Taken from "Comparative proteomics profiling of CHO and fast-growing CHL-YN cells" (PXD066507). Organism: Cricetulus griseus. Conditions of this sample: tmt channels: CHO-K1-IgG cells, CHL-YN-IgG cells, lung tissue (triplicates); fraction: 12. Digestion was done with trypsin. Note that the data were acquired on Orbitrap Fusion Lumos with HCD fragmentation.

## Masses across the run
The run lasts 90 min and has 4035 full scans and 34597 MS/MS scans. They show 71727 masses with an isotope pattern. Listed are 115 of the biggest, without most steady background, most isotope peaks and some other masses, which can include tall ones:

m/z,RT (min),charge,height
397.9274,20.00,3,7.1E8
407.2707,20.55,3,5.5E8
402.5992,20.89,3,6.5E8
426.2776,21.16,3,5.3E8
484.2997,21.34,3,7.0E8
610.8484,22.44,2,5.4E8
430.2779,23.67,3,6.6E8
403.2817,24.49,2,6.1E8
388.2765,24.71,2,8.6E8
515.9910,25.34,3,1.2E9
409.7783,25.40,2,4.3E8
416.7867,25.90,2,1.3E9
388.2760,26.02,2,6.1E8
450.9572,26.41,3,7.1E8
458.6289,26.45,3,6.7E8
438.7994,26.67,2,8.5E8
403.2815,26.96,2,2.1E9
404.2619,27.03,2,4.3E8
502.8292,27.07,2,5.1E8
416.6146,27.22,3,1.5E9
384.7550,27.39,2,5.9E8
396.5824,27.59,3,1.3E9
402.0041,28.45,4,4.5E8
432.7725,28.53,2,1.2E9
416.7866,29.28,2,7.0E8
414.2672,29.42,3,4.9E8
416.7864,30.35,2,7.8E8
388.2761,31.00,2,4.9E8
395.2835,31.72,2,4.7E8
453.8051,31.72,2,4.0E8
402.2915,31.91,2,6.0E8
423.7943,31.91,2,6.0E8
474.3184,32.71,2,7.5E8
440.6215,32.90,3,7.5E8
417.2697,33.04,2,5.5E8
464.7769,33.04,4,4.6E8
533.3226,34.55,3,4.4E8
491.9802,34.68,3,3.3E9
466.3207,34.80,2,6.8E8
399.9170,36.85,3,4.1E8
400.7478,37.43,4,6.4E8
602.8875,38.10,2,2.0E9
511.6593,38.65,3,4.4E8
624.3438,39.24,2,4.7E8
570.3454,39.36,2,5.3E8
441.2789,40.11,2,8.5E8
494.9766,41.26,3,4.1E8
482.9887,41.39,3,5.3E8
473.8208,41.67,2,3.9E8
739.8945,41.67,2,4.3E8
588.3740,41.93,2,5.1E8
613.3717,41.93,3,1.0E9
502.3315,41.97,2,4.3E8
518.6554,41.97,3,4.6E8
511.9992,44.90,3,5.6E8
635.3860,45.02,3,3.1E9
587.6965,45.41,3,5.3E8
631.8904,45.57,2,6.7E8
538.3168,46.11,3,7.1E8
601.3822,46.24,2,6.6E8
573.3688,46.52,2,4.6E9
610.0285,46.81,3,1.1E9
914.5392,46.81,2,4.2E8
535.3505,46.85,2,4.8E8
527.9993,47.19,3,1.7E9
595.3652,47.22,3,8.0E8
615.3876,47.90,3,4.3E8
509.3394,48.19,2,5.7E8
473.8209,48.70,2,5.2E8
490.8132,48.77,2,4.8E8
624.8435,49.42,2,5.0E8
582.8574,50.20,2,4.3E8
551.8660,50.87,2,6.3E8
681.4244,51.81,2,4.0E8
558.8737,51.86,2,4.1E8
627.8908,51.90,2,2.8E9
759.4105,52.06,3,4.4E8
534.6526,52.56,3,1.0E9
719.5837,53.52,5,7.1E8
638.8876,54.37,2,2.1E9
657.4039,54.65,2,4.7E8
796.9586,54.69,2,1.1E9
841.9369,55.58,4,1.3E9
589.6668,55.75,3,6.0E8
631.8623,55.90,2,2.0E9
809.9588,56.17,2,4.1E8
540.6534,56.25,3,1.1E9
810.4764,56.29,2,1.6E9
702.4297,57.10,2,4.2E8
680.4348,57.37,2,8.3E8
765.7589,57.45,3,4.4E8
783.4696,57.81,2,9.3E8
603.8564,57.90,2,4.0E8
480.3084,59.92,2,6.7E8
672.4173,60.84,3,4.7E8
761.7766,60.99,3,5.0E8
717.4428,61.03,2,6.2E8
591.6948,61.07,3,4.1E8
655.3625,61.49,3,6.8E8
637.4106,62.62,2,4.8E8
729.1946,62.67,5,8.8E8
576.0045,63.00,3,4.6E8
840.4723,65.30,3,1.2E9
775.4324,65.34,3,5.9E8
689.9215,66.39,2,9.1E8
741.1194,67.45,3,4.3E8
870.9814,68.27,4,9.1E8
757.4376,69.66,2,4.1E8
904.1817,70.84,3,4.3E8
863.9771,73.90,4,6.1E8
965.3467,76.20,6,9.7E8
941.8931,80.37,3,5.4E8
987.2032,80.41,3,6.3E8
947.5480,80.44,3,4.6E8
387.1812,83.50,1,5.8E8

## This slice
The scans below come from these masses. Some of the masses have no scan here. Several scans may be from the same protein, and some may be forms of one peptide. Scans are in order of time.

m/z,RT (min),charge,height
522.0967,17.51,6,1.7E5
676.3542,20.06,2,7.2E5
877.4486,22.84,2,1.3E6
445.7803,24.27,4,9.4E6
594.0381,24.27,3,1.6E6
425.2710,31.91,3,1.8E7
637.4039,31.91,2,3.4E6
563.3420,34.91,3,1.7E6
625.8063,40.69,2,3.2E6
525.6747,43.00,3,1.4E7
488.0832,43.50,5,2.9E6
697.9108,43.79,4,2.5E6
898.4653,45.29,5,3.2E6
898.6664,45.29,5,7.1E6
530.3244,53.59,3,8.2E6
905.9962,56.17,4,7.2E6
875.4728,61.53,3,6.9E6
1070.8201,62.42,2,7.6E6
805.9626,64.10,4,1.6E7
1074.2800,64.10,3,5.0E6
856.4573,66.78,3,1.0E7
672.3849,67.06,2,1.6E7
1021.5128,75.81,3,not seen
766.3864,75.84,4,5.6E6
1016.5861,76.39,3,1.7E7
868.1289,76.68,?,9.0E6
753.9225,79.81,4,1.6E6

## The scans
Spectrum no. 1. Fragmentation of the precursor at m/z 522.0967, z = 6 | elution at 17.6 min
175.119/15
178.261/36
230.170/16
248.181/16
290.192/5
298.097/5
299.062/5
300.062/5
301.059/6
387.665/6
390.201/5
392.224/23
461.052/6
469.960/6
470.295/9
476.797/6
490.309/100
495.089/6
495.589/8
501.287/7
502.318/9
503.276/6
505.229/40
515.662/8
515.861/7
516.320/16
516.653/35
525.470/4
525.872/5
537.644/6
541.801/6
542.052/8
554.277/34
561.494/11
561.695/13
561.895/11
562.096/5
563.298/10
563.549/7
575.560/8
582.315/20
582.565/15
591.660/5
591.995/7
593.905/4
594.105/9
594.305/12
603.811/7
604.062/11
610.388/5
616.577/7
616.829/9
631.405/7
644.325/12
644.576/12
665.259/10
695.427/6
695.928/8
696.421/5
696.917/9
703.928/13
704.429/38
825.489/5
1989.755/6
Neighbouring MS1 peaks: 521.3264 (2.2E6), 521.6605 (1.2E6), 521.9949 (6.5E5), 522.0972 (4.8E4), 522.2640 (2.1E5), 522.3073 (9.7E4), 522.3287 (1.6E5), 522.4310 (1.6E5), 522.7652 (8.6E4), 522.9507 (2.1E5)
Fragment annotation: no assignments
Call: unidentified

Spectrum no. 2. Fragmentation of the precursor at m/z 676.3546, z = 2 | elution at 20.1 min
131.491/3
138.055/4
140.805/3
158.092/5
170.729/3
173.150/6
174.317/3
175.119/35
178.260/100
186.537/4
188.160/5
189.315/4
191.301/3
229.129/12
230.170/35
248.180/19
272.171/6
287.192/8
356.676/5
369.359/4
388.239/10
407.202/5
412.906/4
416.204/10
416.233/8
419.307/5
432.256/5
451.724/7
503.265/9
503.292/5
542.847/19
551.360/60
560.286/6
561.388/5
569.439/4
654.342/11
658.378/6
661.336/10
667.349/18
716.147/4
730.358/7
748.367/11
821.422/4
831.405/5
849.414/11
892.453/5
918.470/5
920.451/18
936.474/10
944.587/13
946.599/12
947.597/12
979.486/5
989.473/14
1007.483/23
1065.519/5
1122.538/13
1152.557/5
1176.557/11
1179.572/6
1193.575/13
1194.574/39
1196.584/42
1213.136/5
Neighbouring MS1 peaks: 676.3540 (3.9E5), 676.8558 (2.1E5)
Fragment annotation: y1 +R 175.119, y4 +SVA 432.256, y5 +A 503.292, y10 936.474, y11 +E 1065.519, b1 +[+229.1629]-G 287.192, b2 +E 416.233, b3 +S 503.265, b4 +G 560.286, b5 +T 661.336, b6 +S 748.367, b7 +T 849.414, b8 +A 920.451, b9 +S 1007.483, y1-NH3 158.092, y2-NH3 229.129, y10-H2O 918.470, b6-H2O 730.358, b7-H2O 831.405, b9-H2O 989.473, a2 388.239, a7 821.422, a8 892.453, a9 979.486, prec-H2O++ 667.349, cleaved tag 230.170
Call: [+229.1629]-GESGTSTASVAR
Confidence: confident
Not ruled out: none found
Source protein: LOW QUALITY PROTEIN: coiled-coil domain-containing protein 9B (Ccdc9b, A0A9J7GAN8)

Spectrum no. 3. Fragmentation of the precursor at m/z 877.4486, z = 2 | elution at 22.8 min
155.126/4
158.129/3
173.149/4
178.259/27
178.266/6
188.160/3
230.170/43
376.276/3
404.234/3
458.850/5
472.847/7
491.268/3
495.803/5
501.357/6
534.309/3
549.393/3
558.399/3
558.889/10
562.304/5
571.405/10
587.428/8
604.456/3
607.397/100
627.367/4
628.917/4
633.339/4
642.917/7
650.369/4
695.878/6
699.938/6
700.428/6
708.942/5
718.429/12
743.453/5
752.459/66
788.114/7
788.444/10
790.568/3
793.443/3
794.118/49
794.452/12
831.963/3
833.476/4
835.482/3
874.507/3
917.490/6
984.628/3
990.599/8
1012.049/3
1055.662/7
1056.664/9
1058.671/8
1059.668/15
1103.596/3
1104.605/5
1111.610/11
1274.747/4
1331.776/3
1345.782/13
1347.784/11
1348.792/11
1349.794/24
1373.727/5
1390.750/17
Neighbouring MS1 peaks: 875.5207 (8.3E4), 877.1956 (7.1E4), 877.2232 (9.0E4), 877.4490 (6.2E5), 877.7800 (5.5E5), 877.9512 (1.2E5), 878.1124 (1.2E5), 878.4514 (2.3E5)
Fragment annotation: no assignments
Call: not identified

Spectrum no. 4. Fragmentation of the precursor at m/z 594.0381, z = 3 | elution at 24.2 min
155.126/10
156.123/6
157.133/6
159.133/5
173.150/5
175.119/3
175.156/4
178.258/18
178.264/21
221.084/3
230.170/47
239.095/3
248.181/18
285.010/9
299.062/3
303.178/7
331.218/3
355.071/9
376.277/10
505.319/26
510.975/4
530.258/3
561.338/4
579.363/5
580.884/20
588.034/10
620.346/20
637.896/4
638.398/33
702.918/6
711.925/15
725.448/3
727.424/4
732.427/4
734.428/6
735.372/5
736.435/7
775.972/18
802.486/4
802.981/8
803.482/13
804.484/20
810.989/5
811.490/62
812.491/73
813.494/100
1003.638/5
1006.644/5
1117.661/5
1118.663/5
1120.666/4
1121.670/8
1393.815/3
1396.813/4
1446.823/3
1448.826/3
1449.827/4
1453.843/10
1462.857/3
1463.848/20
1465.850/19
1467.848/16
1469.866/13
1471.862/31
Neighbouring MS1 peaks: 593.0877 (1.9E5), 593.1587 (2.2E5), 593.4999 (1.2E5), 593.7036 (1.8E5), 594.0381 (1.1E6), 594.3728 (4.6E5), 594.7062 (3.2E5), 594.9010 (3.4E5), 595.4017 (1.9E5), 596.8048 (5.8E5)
Fragment annotation: y1 +K[+229.1629] 376.277, y2 +E 505.319, y3 +D 620.346, y4 +D 735.372, y6++ +K[+229.1629]K[+229.1629] 725.448, b1 +[+229.1629]-T 331.218, b4++ +K[+229.1629]K[+229.1629]D 580.884, b5++ +D 638.398, b6++ +E 702.918, prec-H2O+++ 588.034, cleaved tag 230.170
Call: [+229.1629]-TK[+229.1629]K[+229.1629]DDEK[+229.1629]
Confidence: confident
Not ruled out: none found
Source protein: U4/U6 small nuclear ribonucleoprotein Prp4 (Prpf4, G3HI03)

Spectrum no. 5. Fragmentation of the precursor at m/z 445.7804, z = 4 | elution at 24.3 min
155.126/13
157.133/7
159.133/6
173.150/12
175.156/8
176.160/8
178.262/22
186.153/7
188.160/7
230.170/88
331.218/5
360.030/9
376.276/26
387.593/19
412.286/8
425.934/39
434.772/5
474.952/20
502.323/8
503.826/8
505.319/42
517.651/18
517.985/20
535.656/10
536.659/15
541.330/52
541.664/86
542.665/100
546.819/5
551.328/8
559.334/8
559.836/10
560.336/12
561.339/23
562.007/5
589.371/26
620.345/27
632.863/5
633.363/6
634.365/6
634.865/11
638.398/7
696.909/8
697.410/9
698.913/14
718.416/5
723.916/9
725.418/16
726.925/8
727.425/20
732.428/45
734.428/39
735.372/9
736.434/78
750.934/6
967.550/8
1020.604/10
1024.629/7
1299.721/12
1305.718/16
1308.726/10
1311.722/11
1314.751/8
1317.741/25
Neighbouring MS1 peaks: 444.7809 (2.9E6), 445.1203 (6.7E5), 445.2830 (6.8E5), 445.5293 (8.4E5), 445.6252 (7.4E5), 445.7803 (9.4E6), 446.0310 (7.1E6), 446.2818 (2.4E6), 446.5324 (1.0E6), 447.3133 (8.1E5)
Same neutral mass as scan 4, in a different charge state and at about the same time. Recurring here: that scan's b1, b5++, y1, y2, y3 and y4.
Fragment annotation: y1 +K[+229.1629] 376.276, y2 +E 505.319, y3 +D 620.345, y4 +D 735.372, y5++ +K[+229.1629] 546.819, b1 +[+229.1629]-T 331.218, b4+++ +K[+229.1629]K[+229.1629]D 387.593, b5++ +D 638.398, b5+++ 425.934, cleaved tag 230.170
Call: [+229.1629]-TK[+229.1629]K[+229.1629]DDEK[+229.1629]
Confidence: fairly confident
Not ruled out: none found
Source protein: U4/U6 small nuclear ribonucleoprotein Prp4 (Prpf4, G3HI03)

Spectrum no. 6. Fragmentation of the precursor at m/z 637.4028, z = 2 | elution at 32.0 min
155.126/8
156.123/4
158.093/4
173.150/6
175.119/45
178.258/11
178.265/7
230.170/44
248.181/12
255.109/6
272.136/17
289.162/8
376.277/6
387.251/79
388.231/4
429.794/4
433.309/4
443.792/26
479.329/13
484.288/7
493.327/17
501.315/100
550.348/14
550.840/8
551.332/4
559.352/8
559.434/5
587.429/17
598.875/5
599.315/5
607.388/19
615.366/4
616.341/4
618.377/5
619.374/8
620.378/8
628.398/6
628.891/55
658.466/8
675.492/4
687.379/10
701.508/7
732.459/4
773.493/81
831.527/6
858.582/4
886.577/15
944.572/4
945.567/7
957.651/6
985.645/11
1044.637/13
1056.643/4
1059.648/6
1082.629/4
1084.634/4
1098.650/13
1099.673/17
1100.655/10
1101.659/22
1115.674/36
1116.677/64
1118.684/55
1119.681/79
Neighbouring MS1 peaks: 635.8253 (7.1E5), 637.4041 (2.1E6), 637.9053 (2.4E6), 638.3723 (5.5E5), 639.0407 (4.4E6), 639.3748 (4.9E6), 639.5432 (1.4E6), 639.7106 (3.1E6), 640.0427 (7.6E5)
Fragment annotation: y1 +R 175.119, y2 +N 289.162, y3 +V 388.231, y4 +L 501.315, y5 +D 616.341, y6 +A 687.379, b1 +[+229.1629]-K[+229.1629] 587.429, b2 +A 658.466, b3 +D 773.493, b4 +L 886.577, b4++ 443.792, b5 +V 985.645, b5++ 493.327, b6++ +N 550.348, y1-NH3 158.093, y2-NH3 272.136, y4-NH3 484.288, y5-NH3 599.315, a1 559.434, a4 858.582, a5 957.651, prec-H2O++ 628.398, prec-NH3++ 628.891, cleaved tag 230.170
Call: [+229.1629]-K[+229.1629]ADLVNR
Confidence: confident
Not ruled out: none found
Source protein: Programmed cell death 6-interacting protein (Pdcd6ip, A0A9J7FXQ8)

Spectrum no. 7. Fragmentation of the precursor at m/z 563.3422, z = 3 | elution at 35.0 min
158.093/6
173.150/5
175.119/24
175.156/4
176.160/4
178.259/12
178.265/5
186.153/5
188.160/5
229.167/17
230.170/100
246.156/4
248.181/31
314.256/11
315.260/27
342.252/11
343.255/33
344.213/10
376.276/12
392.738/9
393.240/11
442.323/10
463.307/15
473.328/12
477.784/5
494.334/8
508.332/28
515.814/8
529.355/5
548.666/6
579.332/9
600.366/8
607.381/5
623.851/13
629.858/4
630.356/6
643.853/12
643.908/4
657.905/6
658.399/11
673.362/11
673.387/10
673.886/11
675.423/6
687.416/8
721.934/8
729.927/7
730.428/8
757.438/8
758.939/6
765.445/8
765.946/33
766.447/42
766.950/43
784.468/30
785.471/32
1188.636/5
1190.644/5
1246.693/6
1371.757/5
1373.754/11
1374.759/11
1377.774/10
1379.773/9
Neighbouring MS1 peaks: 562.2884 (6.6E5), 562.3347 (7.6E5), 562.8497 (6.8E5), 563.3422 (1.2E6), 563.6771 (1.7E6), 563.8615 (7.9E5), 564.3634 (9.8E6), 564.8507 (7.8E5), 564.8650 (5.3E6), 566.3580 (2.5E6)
Fragment annotation: y1 +R 175.119, y2 +A 246.156, y6 673.362, y7++ +K[+229.1629] 515.814, y9 +SE 1246.693, y9++ 623.851, y10++ +V 673.387, b1 +[+229.1629]-I 343.255, b2 +V 442.323, b3 +S 529.355, b4 +E 658.399, b5++ +K[+229.1629] 508.332, b7++ +PT 607.381, b8++ +T 657.905, b9++ +Q 721.934, y1-NH3 158.093, a1 315.260, cleaved tag 230.170, y10++ 13C 673.886
Call: [+229.1629]-IVSEK[+229.1629]PTTQAR
Confidence: confident
Not ruled out: none found
Source protein: LOW QUALITY PROTEIN: coiled-coil domain-containing protein 9B (Ccdc9b, A0A9J7GAN8)

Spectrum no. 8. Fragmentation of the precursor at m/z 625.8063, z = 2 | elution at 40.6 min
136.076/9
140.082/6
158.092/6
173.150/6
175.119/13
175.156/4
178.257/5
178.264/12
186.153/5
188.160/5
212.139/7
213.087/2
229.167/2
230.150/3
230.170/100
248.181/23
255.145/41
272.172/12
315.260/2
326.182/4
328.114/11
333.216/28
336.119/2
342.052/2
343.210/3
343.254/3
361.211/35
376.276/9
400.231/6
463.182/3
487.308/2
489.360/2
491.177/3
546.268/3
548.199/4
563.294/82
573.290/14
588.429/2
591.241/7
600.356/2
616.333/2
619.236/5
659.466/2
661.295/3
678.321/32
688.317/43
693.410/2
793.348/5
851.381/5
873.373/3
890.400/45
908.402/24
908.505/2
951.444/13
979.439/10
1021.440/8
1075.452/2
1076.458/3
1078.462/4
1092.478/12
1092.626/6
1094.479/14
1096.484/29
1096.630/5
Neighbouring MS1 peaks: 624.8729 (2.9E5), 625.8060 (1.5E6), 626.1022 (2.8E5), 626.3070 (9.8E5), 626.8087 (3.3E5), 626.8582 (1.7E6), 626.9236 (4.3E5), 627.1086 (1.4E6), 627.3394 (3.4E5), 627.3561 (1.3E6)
Fragment annotation: y1 +R 175.119, y2 +P 272.172, y3 +A 343.210, y4 +G 400.231, y5 +Y 563.294, y6 +D 678.321, y7 +D 793.348, y8 +P 890.400, b1 +[+229.1629]-M 361.211, b3 +PD 573.290, b4 +D 688.317, b5 +Y 851.381, b6 +G 908.402, b7 +A 979.439, y1-NH3 158.092, y2-NH3 255.145, y3-NH3 326.182, y5-NH3 546.268, y6-NH3 661.295, y8-NH3 873.373, a1 333.216, a7 951.444, int(PD) 213.087, int(PDD) 328.114, int(DYG) 336.119, int(PDDY) 491.177, int(PDDYG) 548.199, int(PDDYGA) 619.236, imm. Y 136.076, cleaved tag 230.170
Call: [+229.1629]-MPDDYGAPR
Confidence: confident
Not ruled out: none found
Source protein: rRNA-processing protein FCF1 homolog (Fcf1, A0A8C2MDU6)

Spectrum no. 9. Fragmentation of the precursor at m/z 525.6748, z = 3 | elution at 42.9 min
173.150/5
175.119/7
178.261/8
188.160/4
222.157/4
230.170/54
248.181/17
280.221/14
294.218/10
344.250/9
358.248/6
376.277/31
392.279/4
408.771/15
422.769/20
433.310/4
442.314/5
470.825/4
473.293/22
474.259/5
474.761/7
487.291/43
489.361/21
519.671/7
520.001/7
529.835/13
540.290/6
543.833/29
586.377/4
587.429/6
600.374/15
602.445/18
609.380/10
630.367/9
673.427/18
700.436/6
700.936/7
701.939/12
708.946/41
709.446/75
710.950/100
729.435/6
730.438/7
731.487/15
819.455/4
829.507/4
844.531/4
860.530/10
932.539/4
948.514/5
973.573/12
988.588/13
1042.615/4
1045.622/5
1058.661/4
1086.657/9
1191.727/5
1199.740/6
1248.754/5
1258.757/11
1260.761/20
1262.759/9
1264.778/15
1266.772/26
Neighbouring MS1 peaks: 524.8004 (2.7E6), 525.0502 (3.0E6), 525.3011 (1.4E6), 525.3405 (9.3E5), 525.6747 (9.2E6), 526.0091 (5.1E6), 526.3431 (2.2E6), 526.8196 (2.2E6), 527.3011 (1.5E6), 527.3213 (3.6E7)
Fragment annotation: y1 +K[+229.1629] 376.277, y2 +L 489.361, y3 +L 602.445, y4 +E 731.487, y5 +E 860.530, y6 +Q 988.588, b1 +[+229.1629]-K[+229.1629] 587.429, b1++ 294.218, b2++ +Q 358.248, b3 +E 844.531, b3++ 422.769, b4 +E 973.573, b4++ 487.291, b5 +L 1086.657, b5++ 543.833, b6 +L 1199.740, b6++ 600.374, a5 1058.661, prec-H2O+++ 519.671, prec-NH3+++ 520.001, cleaved tag 230.170
Call: [+229.1629]-K[+229.1629]QEELLK[+229.1629]
Confidence: fairly confident
Not ruled out: [+229.1629]-K[+229.1629]QEEILK[+229.1629], doubtful
Source protein: Programmed cell death 6-interacting protein (Pdcd6ip, A0A9J7FXQ8)

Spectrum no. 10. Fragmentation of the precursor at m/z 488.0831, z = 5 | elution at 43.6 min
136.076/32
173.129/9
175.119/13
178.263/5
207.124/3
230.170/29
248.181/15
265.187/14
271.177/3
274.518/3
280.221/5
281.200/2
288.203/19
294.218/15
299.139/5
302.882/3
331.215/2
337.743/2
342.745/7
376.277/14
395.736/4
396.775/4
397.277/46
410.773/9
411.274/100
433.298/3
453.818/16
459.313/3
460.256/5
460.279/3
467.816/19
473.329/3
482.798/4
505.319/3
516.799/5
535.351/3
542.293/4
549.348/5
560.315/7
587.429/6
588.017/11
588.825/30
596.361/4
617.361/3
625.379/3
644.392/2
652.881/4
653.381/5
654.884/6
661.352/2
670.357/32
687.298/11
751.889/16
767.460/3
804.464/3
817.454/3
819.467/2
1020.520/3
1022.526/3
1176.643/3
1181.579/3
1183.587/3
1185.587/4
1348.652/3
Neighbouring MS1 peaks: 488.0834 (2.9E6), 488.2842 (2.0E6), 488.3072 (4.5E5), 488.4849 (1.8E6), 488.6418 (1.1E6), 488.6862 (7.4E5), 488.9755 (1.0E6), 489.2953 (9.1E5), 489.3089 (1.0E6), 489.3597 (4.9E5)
Fragment annotation: y1 +R 175.119, y3++ +K[+229.1629]E 331.215, y4++ +E 395.736, y5++ +E 460.256, y6++ +L 516.799, y7++ +S 560.315, y8 +G 1176.643, y8++ 588.825, y9++ +Y 670.357, y10++ +Y 751.889, b1 +[+229.1629]-K[+229.1629] 587.429, b1++ 294.218, b2++ +P 342.745, b3++ +H 411.274, b3+++ 274.518, b4++ +I 467.816, b5++ +Y 549.348, y3-NH3 644.392, y9-H2O++ 661.352, imm. Y 136.076, cleaved tag 230.170
Call: [+229.1629]-K[+229.1629]PHIYYGSLEEK[+229.1629]ER
Confidence: confident
Not ruled out: none found
Source protein: U4/U6 small nuclear ribonucleoprotein Prp4 (Prpf4, G3HI03)

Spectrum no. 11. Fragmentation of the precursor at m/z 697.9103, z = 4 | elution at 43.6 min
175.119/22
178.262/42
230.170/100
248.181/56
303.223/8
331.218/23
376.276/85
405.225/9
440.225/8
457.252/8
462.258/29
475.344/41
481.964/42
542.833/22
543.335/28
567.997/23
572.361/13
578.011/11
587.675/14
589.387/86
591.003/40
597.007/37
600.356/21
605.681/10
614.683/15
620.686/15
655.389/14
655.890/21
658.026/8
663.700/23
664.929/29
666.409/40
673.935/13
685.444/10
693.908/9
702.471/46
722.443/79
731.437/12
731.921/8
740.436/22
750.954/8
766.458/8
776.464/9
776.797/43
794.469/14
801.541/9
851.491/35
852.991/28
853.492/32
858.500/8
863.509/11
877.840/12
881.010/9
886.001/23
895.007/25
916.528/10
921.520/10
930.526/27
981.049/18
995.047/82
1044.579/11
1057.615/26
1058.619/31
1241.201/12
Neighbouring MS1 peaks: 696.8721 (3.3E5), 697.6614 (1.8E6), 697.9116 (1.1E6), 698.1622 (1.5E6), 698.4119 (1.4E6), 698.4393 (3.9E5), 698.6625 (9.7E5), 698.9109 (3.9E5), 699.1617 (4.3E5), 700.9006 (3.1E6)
Fragment annotation: y1 +R 175.119, y4 +PAN 457.252, y7 +PVL 766.458, y8 +P 863.509, y10 +PP 1057.615, b1 +[+229.1629]-T 331.218, b2 +M 462.258, b6++ 542.833, b8++ +PQ 655.389, y4-NH3 440.225, a1 303.223, cleaved tag 230.170, b6++ 13C 543.335, b8++ 13C 655.890, y10 13C 1058.619
Call: [+229.1629]-TMPPAK[+229.1629]PQPPARPPPPVLPANR selected as M+1
Confidence: doubtful
Not ruled out: none found
Source protein: Programmed cell death 6-interacting protein (Pdcd6ip, A0A9J7FXQ8), if the peptide is right

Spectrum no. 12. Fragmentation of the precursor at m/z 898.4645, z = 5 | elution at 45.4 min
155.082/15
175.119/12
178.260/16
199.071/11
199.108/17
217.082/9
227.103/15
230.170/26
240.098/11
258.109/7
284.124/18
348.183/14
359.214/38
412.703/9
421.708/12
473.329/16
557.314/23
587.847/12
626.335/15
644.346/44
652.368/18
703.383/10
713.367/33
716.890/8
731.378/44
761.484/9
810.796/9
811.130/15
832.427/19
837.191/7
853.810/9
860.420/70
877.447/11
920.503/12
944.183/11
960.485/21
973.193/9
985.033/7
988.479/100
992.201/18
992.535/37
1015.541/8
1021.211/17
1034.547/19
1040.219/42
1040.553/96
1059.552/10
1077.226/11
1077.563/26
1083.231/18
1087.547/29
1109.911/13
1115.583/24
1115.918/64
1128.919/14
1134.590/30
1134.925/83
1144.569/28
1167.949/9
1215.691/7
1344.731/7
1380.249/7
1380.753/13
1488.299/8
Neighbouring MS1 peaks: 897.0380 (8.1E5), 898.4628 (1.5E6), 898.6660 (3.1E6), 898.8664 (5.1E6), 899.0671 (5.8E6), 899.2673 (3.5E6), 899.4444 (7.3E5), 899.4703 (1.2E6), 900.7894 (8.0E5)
Fragment annotation: y1 +R 175.119, y4 +QTK[+229.1629] 761.484, y7++ +RQE 587.847, y8++ +E 652.368, y9++ +E 716.890, y16++ 1215.691, y16+++ 810.796, y17+++ +E 853.810, y18++ +E 1344.731, y19++ +A 1380.249, y19+++ 920.503, y20+++ +A 944.183, y21+++ +S 973.193, y22+++ +G 992.201, y23+++ +S 1021.211, y24+++ +G 1040.219, y25+++ +E 1083.231, y26+++ +P 1115.583, y27+++ +G 1134.590, b1 +[+229.1629]-E 359.214, b3 +PT 557.314, b4 +S 644.346, b5 +S 731.378, b6 +E 860.420, b7 +Q 988.479, b8 +V 1087.547, b9 +G 1144.569, y14-NH3++ 985.033, b4-H2O 626.335, b5-H2O 713.367, a5 703.383, a6 832.427, a7 960.485, a8 1059.552, int(GP) 155.082, int(SE-H2O) 199.071, int(PT) 199.108, int(SE) 217.082, int(PE) 227.103, int(EQ-H2O) 240.098, int(EQ) 258.109, int(GPE) 284.124, cleaved tag 230.170, y16+++ 13C 811.130, y22+++ 13C 992.535, y24+++ 13C 1040.553, y26+++ 13C 1115.918, y27+++ 13C 1134.925, y19++ 13C 1380.753
Call: [+229.1629]-EPTSSEQVGPEGSGSAAEESK[+229.1629]PILTEEERQEQTK[+229.1629]R
Confidence: confident
Not ruled out: none found
Source protein: UBX domain-containing protein 1 (LOC113830638, A0A061IF88)

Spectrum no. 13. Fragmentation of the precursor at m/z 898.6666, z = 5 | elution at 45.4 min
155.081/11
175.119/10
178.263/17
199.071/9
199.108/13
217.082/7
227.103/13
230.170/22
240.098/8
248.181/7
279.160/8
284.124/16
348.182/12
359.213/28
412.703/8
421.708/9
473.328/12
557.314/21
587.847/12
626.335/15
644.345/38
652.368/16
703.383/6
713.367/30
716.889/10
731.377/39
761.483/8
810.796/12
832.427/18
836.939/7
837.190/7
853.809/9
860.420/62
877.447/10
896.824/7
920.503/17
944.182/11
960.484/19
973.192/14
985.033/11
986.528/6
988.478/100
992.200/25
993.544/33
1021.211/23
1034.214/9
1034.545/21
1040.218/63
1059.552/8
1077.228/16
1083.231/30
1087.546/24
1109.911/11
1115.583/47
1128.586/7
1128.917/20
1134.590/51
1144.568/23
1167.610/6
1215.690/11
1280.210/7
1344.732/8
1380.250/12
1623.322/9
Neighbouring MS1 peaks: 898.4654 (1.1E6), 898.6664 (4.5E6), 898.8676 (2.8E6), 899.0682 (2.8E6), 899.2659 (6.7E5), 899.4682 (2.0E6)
Fragment annotation: y1 +R 175.119, y4 +QTK[+229.1629] 761.483, y7++ +RQE 587.847, y8++ +E 652.368, y9++ +E 716.889, y14++ 993.544, y16++ +SK[+229.1629] 1215.690, y16+++ 810.796, y17++ +E 1280.210, y17+++ 853.809, y18++ +E 1344.732, y18+++ 896.824, y19++ +A 1380.250, y19+++ 920.503, y20+++ +A 944.182, y21+++ +S 973.192, y22+++ +G 992.200, y23+++ +S 1021.211, y24+++ +G 1040.218, y25+++ +E 1083.231, y26+++ +P 1115.583, y27+++ +G 1134.590, y28+++ +V 1167.610, b1 +[+229.1629]-E 359.213, b3 +PT 557.314, b4 +S 644.345, b5 +S 731.377, b6 +E 860.420, b7 +Q 988.478, b8 +V 1087.546, b9 +G 1144.568, y14-NH3++ 985.033, b4-H2O 626.335, b5-H2O 713.367, a5 703.383, a6 832.427, a7 960.484, a8 1059.552, int(GP) 155.081, int(SE-H2O) 199.071, int(PT) 199.108, int(SE) 217.082, int(PE) 227.103, int(GPE) 284.124, cleaved tag 230.170
Call: [+229.1629]-EPTSSEQVGPEGSGSAAEESK[+229.1629]PILTEEERQEQTK[+229.1629]R selected as M+1
Confidence: confident
Not ruled out: none found
Source protein: UBX domain-containing protein 1 (LOC113830638, A0A061IF88)

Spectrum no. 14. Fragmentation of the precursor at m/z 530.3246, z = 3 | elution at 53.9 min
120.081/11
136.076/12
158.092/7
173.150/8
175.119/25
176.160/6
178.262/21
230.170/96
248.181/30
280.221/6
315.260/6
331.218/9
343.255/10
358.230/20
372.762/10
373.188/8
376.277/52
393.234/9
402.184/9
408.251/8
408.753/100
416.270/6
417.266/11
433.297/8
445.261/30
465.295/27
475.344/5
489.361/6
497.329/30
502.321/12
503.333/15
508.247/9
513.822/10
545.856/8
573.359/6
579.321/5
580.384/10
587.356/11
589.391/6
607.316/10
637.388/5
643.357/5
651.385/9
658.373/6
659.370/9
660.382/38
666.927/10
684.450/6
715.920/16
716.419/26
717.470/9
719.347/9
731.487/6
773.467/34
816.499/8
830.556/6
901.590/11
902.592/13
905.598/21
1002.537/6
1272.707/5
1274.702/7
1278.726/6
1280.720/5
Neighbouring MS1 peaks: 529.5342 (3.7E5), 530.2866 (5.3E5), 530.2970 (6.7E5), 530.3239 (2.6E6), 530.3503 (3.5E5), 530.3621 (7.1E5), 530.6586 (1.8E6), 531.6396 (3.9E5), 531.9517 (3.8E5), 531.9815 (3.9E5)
Fragment annotation: y1 +R 175.119, y5 660.382, y6 +I 773.467, y8 +ND 1002.537, b3 +[+229.1629]-K[+229.1629]ND 816.499, b3++ 408.753, b4++ +I 465.295, b5++ +P 513.822, b6++ +F 587.356, b7++ +Q 651.385, y1-NH3 158.092, y5-NH3 643.357, b2-NH3 684.450, int(PFQ) 373.188, imm. F 120.081, cleaved tag 230.170
Call: [+229.1629]-K[+229.1629]NDIPFQLR
Confidence: confident
Not ruled out: none found
Source protein: glutathione transferase (LOC100765453, G3HY04)

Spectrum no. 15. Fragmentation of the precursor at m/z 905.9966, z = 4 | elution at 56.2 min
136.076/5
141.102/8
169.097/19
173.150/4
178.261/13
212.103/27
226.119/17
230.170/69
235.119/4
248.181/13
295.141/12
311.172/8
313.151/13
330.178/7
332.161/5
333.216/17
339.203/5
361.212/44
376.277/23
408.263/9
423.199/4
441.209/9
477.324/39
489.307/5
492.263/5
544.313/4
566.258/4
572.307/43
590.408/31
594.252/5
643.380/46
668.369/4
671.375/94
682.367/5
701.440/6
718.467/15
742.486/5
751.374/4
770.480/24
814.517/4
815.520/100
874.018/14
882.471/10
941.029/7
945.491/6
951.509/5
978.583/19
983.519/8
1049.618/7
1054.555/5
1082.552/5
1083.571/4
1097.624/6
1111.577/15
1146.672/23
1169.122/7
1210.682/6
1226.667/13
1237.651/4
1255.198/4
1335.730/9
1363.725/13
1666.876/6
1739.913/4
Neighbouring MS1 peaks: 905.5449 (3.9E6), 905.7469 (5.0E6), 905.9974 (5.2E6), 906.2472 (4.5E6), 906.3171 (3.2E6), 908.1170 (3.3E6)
Fragment annotation: y1 +K[+229.1629] 376.277, y2 +T 477.324, y3 +I 590.408, y4 +Q 718.467, y5 +P 815.520, y5++ 408.263, y6 +Y 978.583, y7 +A 1049.618, y8 +P 1146.672, y13 1739.913, y18++ 1255.198, b1 +[+229.1629]-M 361.212, b3 +PN 572.307, b4 +V 671.375, b6 +PN 882.471, b7 +T 983.519, b8 +Q 1111.577, b13++ 941.029, b17++ 1169.122, b18++ +H 1237.651, y4-NH3 701.440, a1 333.216, a3 544.313, a4 643.380, int(PA-CO) 141.102, int(PA) 169.097, int(PN) 212.103, int(QP) 226.119, int(HP) 235.119, int(PNT-H2O) 295.141, int(PNV) 311.172, int(PNT) 313.151, int(PAY) 332.161, int(PQI) 339.203, int(PNTQ) 441.209, int(MK[+229.1629]) 489.307, int(PTEEH) 594.252, int(PAIMK[+229.1629]) 770.480, imm. Y 136.076, cleaved tag 230.170
Call: [+229.1629]-MPNVPNTQPAIMK[+229.1629]PTEEHPAYPQITK[+229.1629] selected as M+1
Confidence: confident
Not ruled out: none found
Source protein: Secretory carrier-associated membrane protein (A0A8C2LK13)

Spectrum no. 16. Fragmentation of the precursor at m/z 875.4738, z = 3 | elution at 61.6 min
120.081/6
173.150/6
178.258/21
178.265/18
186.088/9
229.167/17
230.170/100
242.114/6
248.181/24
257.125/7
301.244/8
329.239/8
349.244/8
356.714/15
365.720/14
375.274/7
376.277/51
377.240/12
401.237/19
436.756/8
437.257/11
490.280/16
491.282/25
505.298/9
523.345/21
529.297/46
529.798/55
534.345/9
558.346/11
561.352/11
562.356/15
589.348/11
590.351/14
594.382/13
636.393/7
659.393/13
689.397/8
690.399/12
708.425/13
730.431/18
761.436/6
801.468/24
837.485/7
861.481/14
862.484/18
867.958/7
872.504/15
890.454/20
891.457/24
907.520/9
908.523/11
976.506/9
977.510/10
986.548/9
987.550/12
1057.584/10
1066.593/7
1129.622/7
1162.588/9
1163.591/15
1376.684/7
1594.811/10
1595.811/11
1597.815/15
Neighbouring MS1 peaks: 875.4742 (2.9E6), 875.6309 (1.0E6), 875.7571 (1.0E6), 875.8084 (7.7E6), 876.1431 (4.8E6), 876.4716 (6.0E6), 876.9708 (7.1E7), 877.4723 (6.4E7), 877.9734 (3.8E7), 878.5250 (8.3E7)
Fragment annotation: y1 +K[+229.1629] 376.277, y2 +F 523.345, y3 +A 594.382, y4 +N 708.425, y6 +AQ 907.520, b3 +[+229.1629]-TVQ 558.346, b4 +T 659.393, b5 +A 730.431, b6 +A 801.468, b7 +A 872.504, b8 +N 986.548, b9 +A 1057.584, y16-H2O++ 867.958, int(AAN) 257.125, imm. F 120.081, cleaved tag 230.170, y6 13C 908.523
Call: [+229.1629]-TVQTAAANAASTAATSAAQNAFK[+229.1629]
Confidence: confident
Not ruled out: none found
Source protein: Secretory carrier-associated membrane protein (A0A8C2LK13)

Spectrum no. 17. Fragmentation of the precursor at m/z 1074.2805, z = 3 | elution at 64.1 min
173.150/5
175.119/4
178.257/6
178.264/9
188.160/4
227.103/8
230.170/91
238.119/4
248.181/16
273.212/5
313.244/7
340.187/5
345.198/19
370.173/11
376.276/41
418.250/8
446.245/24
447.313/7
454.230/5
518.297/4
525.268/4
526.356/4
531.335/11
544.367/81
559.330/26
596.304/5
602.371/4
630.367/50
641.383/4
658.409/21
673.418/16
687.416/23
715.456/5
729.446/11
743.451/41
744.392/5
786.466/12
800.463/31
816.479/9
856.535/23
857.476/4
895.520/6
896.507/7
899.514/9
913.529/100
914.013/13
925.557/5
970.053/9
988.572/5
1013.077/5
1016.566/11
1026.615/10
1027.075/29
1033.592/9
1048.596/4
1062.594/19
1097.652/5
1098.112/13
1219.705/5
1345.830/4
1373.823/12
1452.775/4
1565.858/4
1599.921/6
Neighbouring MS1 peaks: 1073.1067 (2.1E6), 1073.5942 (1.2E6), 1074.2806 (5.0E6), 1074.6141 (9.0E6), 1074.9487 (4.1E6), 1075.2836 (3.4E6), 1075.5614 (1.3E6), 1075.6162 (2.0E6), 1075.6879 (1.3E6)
Fragment annotation: y1 +K[+229.1629] 376.276, y2 +A 447.313, y3 +P 544.367, y4 +N 658.409, y5 +A 729.446, y6 +S 816.479, y7 +P 913.529, y8 +I 1026.615, y9 +A 1097.652, b1 +[+229.1629]-D 345.198, b2 +T 446.245, b3 +I 559.330, b4 +A 630.367, b5 +L 743.451, b6 +L 856.535, b7 +C[+57.0215] 1016.566, b8 +K[+229.1629] 1373.823, b8++ 687.416, b10 +PE 1599.921, b10++ 800.463, b13++ +PEL 970.053, b14++ +N 1027.075, b15++ +A 1062.594, b16++ +A 1098.112, y3-H2O 526.356, y4-NH3 641.383, y7-H2O 895.520, y7-NH3 896.507, a2 418.250, a3 531.335, a4 602.371, a5 715.456, a7 988.572, a8 1345.830, int(PE) 227.103, int(PEL) 340.187, int(PSAN) 370.173, int(PELN) 454.230, int(C[+57.0215]K[+229.1629]) 518.297, int(PELNA) 525.268, int(PELNAA) 596.304, int(C[+57.0215]K[+229.1629]PE) 744.392, cleaved tag 230.170
Call: [+229.1629]-DTIALLC[+57.0215]K[+229.1629]PEPELNAAIPSANPAK[+229.1629]
Confidence: confident
Not ruled out: none found
Source protein: Programmed cell death 6-interacting protein (Pdcd6ip, A0A9J7FXQ8)

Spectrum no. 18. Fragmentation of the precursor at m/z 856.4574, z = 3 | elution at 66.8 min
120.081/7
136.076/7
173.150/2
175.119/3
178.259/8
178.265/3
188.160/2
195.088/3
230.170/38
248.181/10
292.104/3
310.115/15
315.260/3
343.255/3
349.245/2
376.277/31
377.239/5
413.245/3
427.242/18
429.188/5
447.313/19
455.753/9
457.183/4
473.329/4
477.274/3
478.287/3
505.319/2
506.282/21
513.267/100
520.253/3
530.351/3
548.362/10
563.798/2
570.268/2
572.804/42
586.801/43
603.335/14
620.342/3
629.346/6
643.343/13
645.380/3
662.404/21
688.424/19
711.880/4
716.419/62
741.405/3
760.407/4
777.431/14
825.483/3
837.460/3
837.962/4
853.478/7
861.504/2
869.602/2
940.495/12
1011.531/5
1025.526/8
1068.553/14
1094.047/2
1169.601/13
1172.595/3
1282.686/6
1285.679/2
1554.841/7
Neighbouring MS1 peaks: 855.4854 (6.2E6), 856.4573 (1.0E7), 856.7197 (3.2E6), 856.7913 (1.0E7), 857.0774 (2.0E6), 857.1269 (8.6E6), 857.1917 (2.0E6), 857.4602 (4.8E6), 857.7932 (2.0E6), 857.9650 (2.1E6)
Fragment annotation: y1 +K[+229.1629] 376.277, y2 +A 447.313, y3 +T 548.362, y4 +N 662.404, y5 +D 777.431, y6 +Y 940.495, y7 +A 1011.531, y8 +G 1068.553, y9 +T 1169.601, y10 +L 1282.686, b1 +[+229.1629]-F 377.239, b2 +E 506.282, b3 +P 603.335, b4 +I 716.419, b5 +H 853.478, b5++ 427.242, b6++ +G 455.753, b7 +D 1025.526, b7++ 513.267, b8 +F 1172.595, b8++ 586.801, b9 +L 1285.679, b9++ 643.343, y3-H2O 530.351, y4-NH3 645.380, y5-NH3 760.407, b11-H2O++ 741.405, a1 349.245, a2 478.287, a4 688.424, a5 825.483, int(HG) 195.088, int(HGD) 310.115, int(HGDF) 457.183, int(PIHGD) 520.253, imm. F 120.081, imm. Y 136.076, cleaved tag 230.170
Call: [+229.1629]-FEPIHGDFLLTGAYDNTAK[+229.1629]
Confidence: confident
Not ruled out: none found
Source protein: U4/U6 small nuclear ribonucleoprotein Prp4 (Prpf4, G3HI03)

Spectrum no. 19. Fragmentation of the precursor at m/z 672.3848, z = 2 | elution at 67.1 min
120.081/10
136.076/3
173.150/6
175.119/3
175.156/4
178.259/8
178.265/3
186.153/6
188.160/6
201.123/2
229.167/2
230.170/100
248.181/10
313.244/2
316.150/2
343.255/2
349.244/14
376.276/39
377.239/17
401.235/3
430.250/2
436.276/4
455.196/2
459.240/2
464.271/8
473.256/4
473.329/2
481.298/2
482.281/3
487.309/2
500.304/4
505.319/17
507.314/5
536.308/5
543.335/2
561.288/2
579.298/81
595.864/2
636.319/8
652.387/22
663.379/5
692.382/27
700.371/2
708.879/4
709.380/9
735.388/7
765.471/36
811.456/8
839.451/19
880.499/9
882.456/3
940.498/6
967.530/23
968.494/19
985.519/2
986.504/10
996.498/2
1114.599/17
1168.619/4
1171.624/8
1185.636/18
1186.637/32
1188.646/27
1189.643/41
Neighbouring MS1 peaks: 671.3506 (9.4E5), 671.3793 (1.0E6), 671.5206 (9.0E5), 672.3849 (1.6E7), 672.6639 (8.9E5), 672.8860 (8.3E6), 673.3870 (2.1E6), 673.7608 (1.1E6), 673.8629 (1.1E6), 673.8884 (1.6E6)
Fragment annotation: y1 +K[+229.1629] 376.276, y2 +E 505.319, y3 +F 652.387, y4 +L 765.471, y5 +D 880.499, y6 +S 967.530, b1 +[+229.1629]-F 377.239, b2 +S 464.271, b3 +D 579.298, b4 +L 692.382, b5 +F 839.451, b6 +E 968.494, y2-H2O 487.309, b3-H2O 561.288, a1 349.244, a2 436.276, a5 811.456, a6 940.498, prec-H2O++ 663.379, int(SDL) 316.150, imm. F 120.081, cleaved tag 230.170
Call: [+229.1629]-FSDLFEK[+229.1629]
Confidence: confident
Not ruled out: none found
Source protein: Programmed cell death 6-interacting protein (Pdcd6ip, A0A9J7FXQ8)

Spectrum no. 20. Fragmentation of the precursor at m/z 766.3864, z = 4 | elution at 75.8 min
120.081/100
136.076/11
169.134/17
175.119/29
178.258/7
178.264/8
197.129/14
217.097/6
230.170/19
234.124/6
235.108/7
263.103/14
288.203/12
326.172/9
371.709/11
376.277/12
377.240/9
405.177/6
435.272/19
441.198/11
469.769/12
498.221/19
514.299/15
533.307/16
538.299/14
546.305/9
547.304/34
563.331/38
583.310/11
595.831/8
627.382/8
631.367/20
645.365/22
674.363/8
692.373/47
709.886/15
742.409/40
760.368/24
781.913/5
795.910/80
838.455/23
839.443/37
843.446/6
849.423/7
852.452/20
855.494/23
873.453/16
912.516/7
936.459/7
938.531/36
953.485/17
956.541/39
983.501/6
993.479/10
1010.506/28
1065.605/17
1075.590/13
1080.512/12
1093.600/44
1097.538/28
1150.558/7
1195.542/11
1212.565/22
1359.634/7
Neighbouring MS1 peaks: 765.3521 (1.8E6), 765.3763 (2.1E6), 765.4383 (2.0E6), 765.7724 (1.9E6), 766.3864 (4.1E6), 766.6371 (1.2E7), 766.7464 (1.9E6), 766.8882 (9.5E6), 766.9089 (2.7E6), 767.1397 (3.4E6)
Fragment annotation: y1 +R 175.119, y2 +L 288.203, y3 +F 435.272, y4 +Q 563.331, y5 +E 692.373, y6 +F 839.443, y7 +N 953.485, y8 +G 1010.506, y9 +S 1097.538, y10 +D 1212.565, y11 +F 1359.634, b1 +[+229.1629]-F 377.240, b2 +H 514.299, b3 +L 627.382, b4 +D 742.409, b4++ 371.709, b5 +L 855.494, b6 +T 956.541, b7 +H 1093.600, b7++ 547.304, b8++ +P 595.831, b9++ +V 645.365, b10++ +E 709.886, b12++ +DG 795.910, b13++ +I 852.452, b15++ +FD 983.501, y4-NH3 546.305, y5-H2O 674.363, y7-NH3 936.459, y8-NH3 993.479, y9-NH3 1080.512, y10-NH3 1195.542, b6-H2O 938.531, b6-H2O++ 469.769, b7-H2O 1075.590, b7-H2O++ 538.299, b13-H2O++ 843.446, a7 1065.605, int(PV-CO) 169.134, int(PV) 197.129, int(FD-CO) 235.108, int(FD) 263.103, int(PVE) 326.172, int(FEQ) 405.177, int(PVED) 441.198, int(PVEDG) 498.221, imm. F 120.081, cleaved tag 230.170
Call: [+229.1629]-FHLDLTHPVEDGIFDSGNFEQFLR
Confidence: confident
Not ruled out: none found
Source protein: 60S ribosomal protein L22-like 1 isoform X1 (Rpl22l1, A0A3L7IHA0)

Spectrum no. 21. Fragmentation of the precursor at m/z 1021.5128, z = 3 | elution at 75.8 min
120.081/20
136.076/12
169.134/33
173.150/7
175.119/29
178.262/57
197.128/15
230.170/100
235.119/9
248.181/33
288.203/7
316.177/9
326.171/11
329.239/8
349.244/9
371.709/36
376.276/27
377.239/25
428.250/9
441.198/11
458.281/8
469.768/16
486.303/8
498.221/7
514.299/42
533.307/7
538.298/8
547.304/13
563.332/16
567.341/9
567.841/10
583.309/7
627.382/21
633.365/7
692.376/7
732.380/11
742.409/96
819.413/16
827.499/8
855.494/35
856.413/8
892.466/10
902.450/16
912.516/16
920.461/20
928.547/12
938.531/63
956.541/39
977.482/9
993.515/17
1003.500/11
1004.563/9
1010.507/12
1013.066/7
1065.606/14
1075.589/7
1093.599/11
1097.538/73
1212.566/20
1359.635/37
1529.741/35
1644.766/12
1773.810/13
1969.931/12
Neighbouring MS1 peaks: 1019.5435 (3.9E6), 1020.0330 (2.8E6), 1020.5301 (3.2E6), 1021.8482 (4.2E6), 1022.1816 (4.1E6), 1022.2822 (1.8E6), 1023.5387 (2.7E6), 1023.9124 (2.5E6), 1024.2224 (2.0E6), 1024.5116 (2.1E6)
The same neutral mass as scan 20, in a different charge state and at about the same time. The peaks in common include that scan's y1, y2, y4, y5, y8, y9, y10 and y11.
Fragment annotation: y1 +R 175.119, y2 +L 288.203, y4 +QF 563.332, y5 +E 692.376, y8 +GNF 1010.507, y9 +S 1097.538, y10 +D 1212.566, y11 +F 1359.635, y13 +GI 1529.741, y14 +D 1644.766, y15 +E 1773.810, y17 +PV 1969.931, b1 +[+229.1629]-F 377.239, b2 +H 514.299, b3 +L 627.382, b4 +D 742.409, b4++ 371.709, b5 +L 855.494, b5++ 428.250, b6 +T 956.541, b7 +H 1093.599, b7++ 547.304, b6-H2O 938.531, b6-H2O++ 469.768, b7-H2O 1075.589, b7-H2O++ 538.298, a1 349.244, a2 486.303, a5 827.499, a6 928.547, a7 1065.606, int(PV-CO) 169.134, int(PV) 197.128, int(HP) 235.119, int(PVE) 326.171, int(PVED) 441.198, int(PVEDG) 498.221, imm. F 120.081, cleaved tag 230.170
Call: [+229.1629]-FHLDLTHPVEDGIFDSGNFEQFLR
Confidence: confident
Not ruled out: none found
Source protein: 60S ribosomal protein L22-like 1 isoform X1 (Rpl22l1, A0A3L7IHA0)

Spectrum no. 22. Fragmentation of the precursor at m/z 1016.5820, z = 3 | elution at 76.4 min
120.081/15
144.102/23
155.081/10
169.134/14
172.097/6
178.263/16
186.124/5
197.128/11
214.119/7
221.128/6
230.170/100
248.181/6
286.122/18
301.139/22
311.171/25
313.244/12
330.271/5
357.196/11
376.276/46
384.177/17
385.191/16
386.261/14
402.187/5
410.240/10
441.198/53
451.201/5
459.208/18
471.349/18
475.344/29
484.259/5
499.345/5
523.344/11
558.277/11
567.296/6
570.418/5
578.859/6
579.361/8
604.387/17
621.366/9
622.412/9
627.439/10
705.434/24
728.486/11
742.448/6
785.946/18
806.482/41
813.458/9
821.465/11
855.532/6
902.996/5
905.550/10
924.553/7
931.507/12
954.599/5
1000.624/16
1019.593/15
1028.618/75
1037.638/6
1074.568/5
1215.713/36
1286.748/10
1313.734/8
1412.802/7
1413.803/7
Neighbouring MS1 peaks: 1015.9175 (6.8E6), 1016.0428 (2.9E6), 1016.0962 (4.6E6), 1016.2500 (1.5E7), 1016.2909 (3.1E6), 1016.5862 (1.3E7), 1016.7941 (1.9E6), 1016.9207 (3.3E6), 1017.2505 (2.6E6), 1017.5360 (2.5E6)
Fragment annotation: no assignments
Call: no confident match

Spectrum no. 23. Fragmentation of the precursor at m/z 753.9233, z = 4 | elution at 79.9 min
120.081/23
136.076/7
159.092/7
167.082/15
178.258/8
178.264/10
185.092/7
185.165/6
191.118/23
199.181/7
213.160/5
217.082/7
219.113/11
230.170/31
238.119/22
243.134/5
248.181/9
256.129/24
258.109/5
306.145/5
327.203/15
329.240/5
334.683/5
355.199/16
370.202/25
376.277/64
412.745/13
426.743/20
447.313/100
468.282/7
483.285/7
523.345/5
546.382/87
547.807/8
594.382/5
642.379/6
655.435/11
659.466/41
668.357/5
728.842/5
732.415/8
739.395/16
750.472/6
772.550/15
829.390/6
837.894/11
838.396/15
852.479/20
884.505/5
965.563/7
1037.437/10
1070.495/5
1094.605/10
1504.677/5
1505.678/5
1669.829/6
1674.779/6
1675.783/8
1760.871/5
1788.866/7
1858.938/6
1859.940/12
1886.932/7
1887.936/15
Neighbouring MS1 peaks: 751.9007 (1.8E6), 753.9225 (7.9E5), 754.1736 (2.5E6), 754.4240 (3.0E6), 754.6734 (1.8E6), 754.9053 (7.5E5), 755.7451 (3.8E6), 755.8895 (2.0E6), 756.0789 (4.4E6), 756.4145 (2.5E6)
Fragment annotation: y1 +K[+229.1629] 376.277, y2 +A 447.313, y3 +V 546.382, y4 +I 659.466, y5 +L 772.550, b2 +AF 219.113, b3 +S 306.145, b9 1037.437, b13 1504.677, b15 +LG 1674.779, b15++ 837.894, b17 +LV 1886.932, a2 191.118, a17 1858.938, int(PS-H2O) 167.082, int(PS) 185.092, int(LV-CO) 185.165, int(LV) 213.160, int(SE) 217.082, int(PSA-H2O) 238.119, int(EL) 243.134, int(PSA) 256.129, int(QE) 258.109, int(VPSA) 355.199, int(PSAVL) 468.282, imm. F 120.081, cleaved tag 230.170, b15++ 13C 838.396, b13 13C 1505.678, b15 13C 1675.783, a17 13C 1859.940, b17 13C 1887.936
Call: AFSEADMERPLQELGLVPSAVLIVAK[+229.1629]
Confidence: fairly confident
Not ruled out: none found
Source protein: UBX domain-containing protein 1 (LOC113830638, A0A061IF88)

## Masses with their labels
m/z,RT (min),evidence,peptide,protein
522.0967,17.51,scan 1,unknown,-
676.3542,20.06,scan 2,[+229.1629]-GESGTSTASVAR,Ccdc9b
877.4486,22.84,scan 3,unknown,-
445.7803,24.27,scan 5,[+229.1629]-TK[+229.1629]K[+229.1629]DDEK[+229.1629],Prpf4
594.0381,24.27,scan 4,[+229.1629]-TK[+229.1629]K[+229.1629]DDEK[+229.1629],Prpf4
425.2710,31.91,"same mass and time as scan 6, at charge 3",[+229.1629]-K[+229.1629]ADLVNR,Pdcd6ip
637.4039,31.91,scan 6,[+229.1629]-K[+229.1629]ADLVNR,Pdcd6ip
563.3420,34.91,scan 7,[+229.1629]-IVSEK[+229.1629]PTTQAR,Ccdc9b
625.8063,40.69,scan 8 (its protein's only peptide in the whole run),[+229.1629]-MPDDYGAPR,Fcf1 (rests on one peptide)
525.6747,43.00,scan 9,[+229.1629]-K[+229.1629]QEELLK[+229.1629],Pdcd6ip
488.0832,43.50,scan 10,[+229.1629]-K[+229.1629]PHIYYGSLEEK[+229.1629]ER,Prpf4
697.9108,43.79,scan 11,[+229.1629]-TMPPAK[+229.1629]PQPPARPPPPVLPANR selected as M+1 (only a guess),"Pdcd6ip, if the peptide is right"
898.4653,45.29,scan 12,[+229.1629]-EPTSSEQVGPEGSGSAAEESK[+229.1629]PILTEEERQEQTK[+229.1629]R,UBX domain-containing protein 1 (A0A061IF88)
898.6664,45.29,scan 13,[+229.1629]-EPTSSEQVGPEGSGSAAEESK[+229.1629]PILTEEERQEQTK[+229.1629]R selected as M+1,UBX domain-containing protein 1 (A0A061IF88)
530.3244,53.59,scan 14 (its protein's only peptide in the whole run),[+229.1629]-K[+229.1629]NDIPFQLR,glutathione transferase (G3HY04) (rests on one peptide)
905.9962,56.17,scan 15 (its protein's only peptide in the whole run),[+229.1629]-MPNVPNTQPAIMK[+229.1629]PTEEHPAYPQITK[+229.1629] selected as M+1,Secretory carrier-associated membrane protein (A0A8C2LK13) (rests on one peptide)
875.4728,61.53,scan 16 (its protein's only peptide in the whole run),[+229.1629]-TVQTAAANAASTAATSAAQNAFK[+229.1629],Secretory carrier-associated membrane protein (A0A8C2LK13) (rests on one peptide)
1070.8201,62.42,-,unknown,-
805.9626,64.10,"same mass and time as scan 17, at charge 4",[+229.1629]-DTIALLC[+57.0215]K[+229.1629]PEPELNAAIPSANPAK[+229.1629],Pdcd6ip
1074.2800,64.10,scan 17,[+229.1629]-DTIALLC[+57.0215]K[+229.1629]PEPELNAAIPSANPAK[+229.1629],Pdcd6ip
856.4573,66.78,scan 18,[+229.1629]-FEPIHGDFLLTGAYDNTAK[+229.1629],Prpf4
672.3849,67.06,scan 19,[+229.1629]-FSDLFEK[+229.1629],Pdcd6ip
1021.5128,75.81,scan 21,[+229.1629]-FHLDLTHPVEDGIFDSGNFEQFLR,Rpl22l1
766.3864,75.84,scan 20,[+229.1629]-FHLDLTHPVEDGIFDSGNFEQFLR,Rpl22l1
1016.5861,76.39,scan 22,unknown,-
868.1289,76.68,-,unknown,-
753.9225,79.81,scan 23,AFSEADMERPLQELGLVPSAVLIVAK[+229.1629],UBX domain-containing protein 1 (A0A061IF88)

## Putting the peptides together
- Scans 2 and 7: 2 peptides of LOW QUALITY PROTEIN: coiled-coil domain-containing protein 9B (Ccdc9b, A0A9J7GAN8). These scans cover residues 179-189 and 402-413 of its 537 residues.
- Scans 4, 5, 10 and 18: 3 peptides of U4/U6 small nuclear ribonucleoprotein Prp4 (Prpf4, G3HI03). These scans cover residues 26-39, 147-153 and 456-474 of its 521 residues.
- Scans 6, 9, 17 and 19: 4 peptides of Programmed cell death 6-interacting protein (Pdcd6ip, A0A9J7FXQ8). These scans cover residues 356-362, 379-385, 523-546 and 626-632 of its 872 residues. Scan 11 may belong here too.
- Scans 12, 13 and 23: 2 peptides of UBX domain-containing protein 1 (LOC113830638, A0A061IF88). These scans cover residues 63-97 and 268-293 of its 297 residues.
- Scans 15 and 16: 2 peptides of Secretory carrier-associated membrane protein (A0A8C2LK13). These scans cover residues 53-78 and 312-334 of its 342 residues.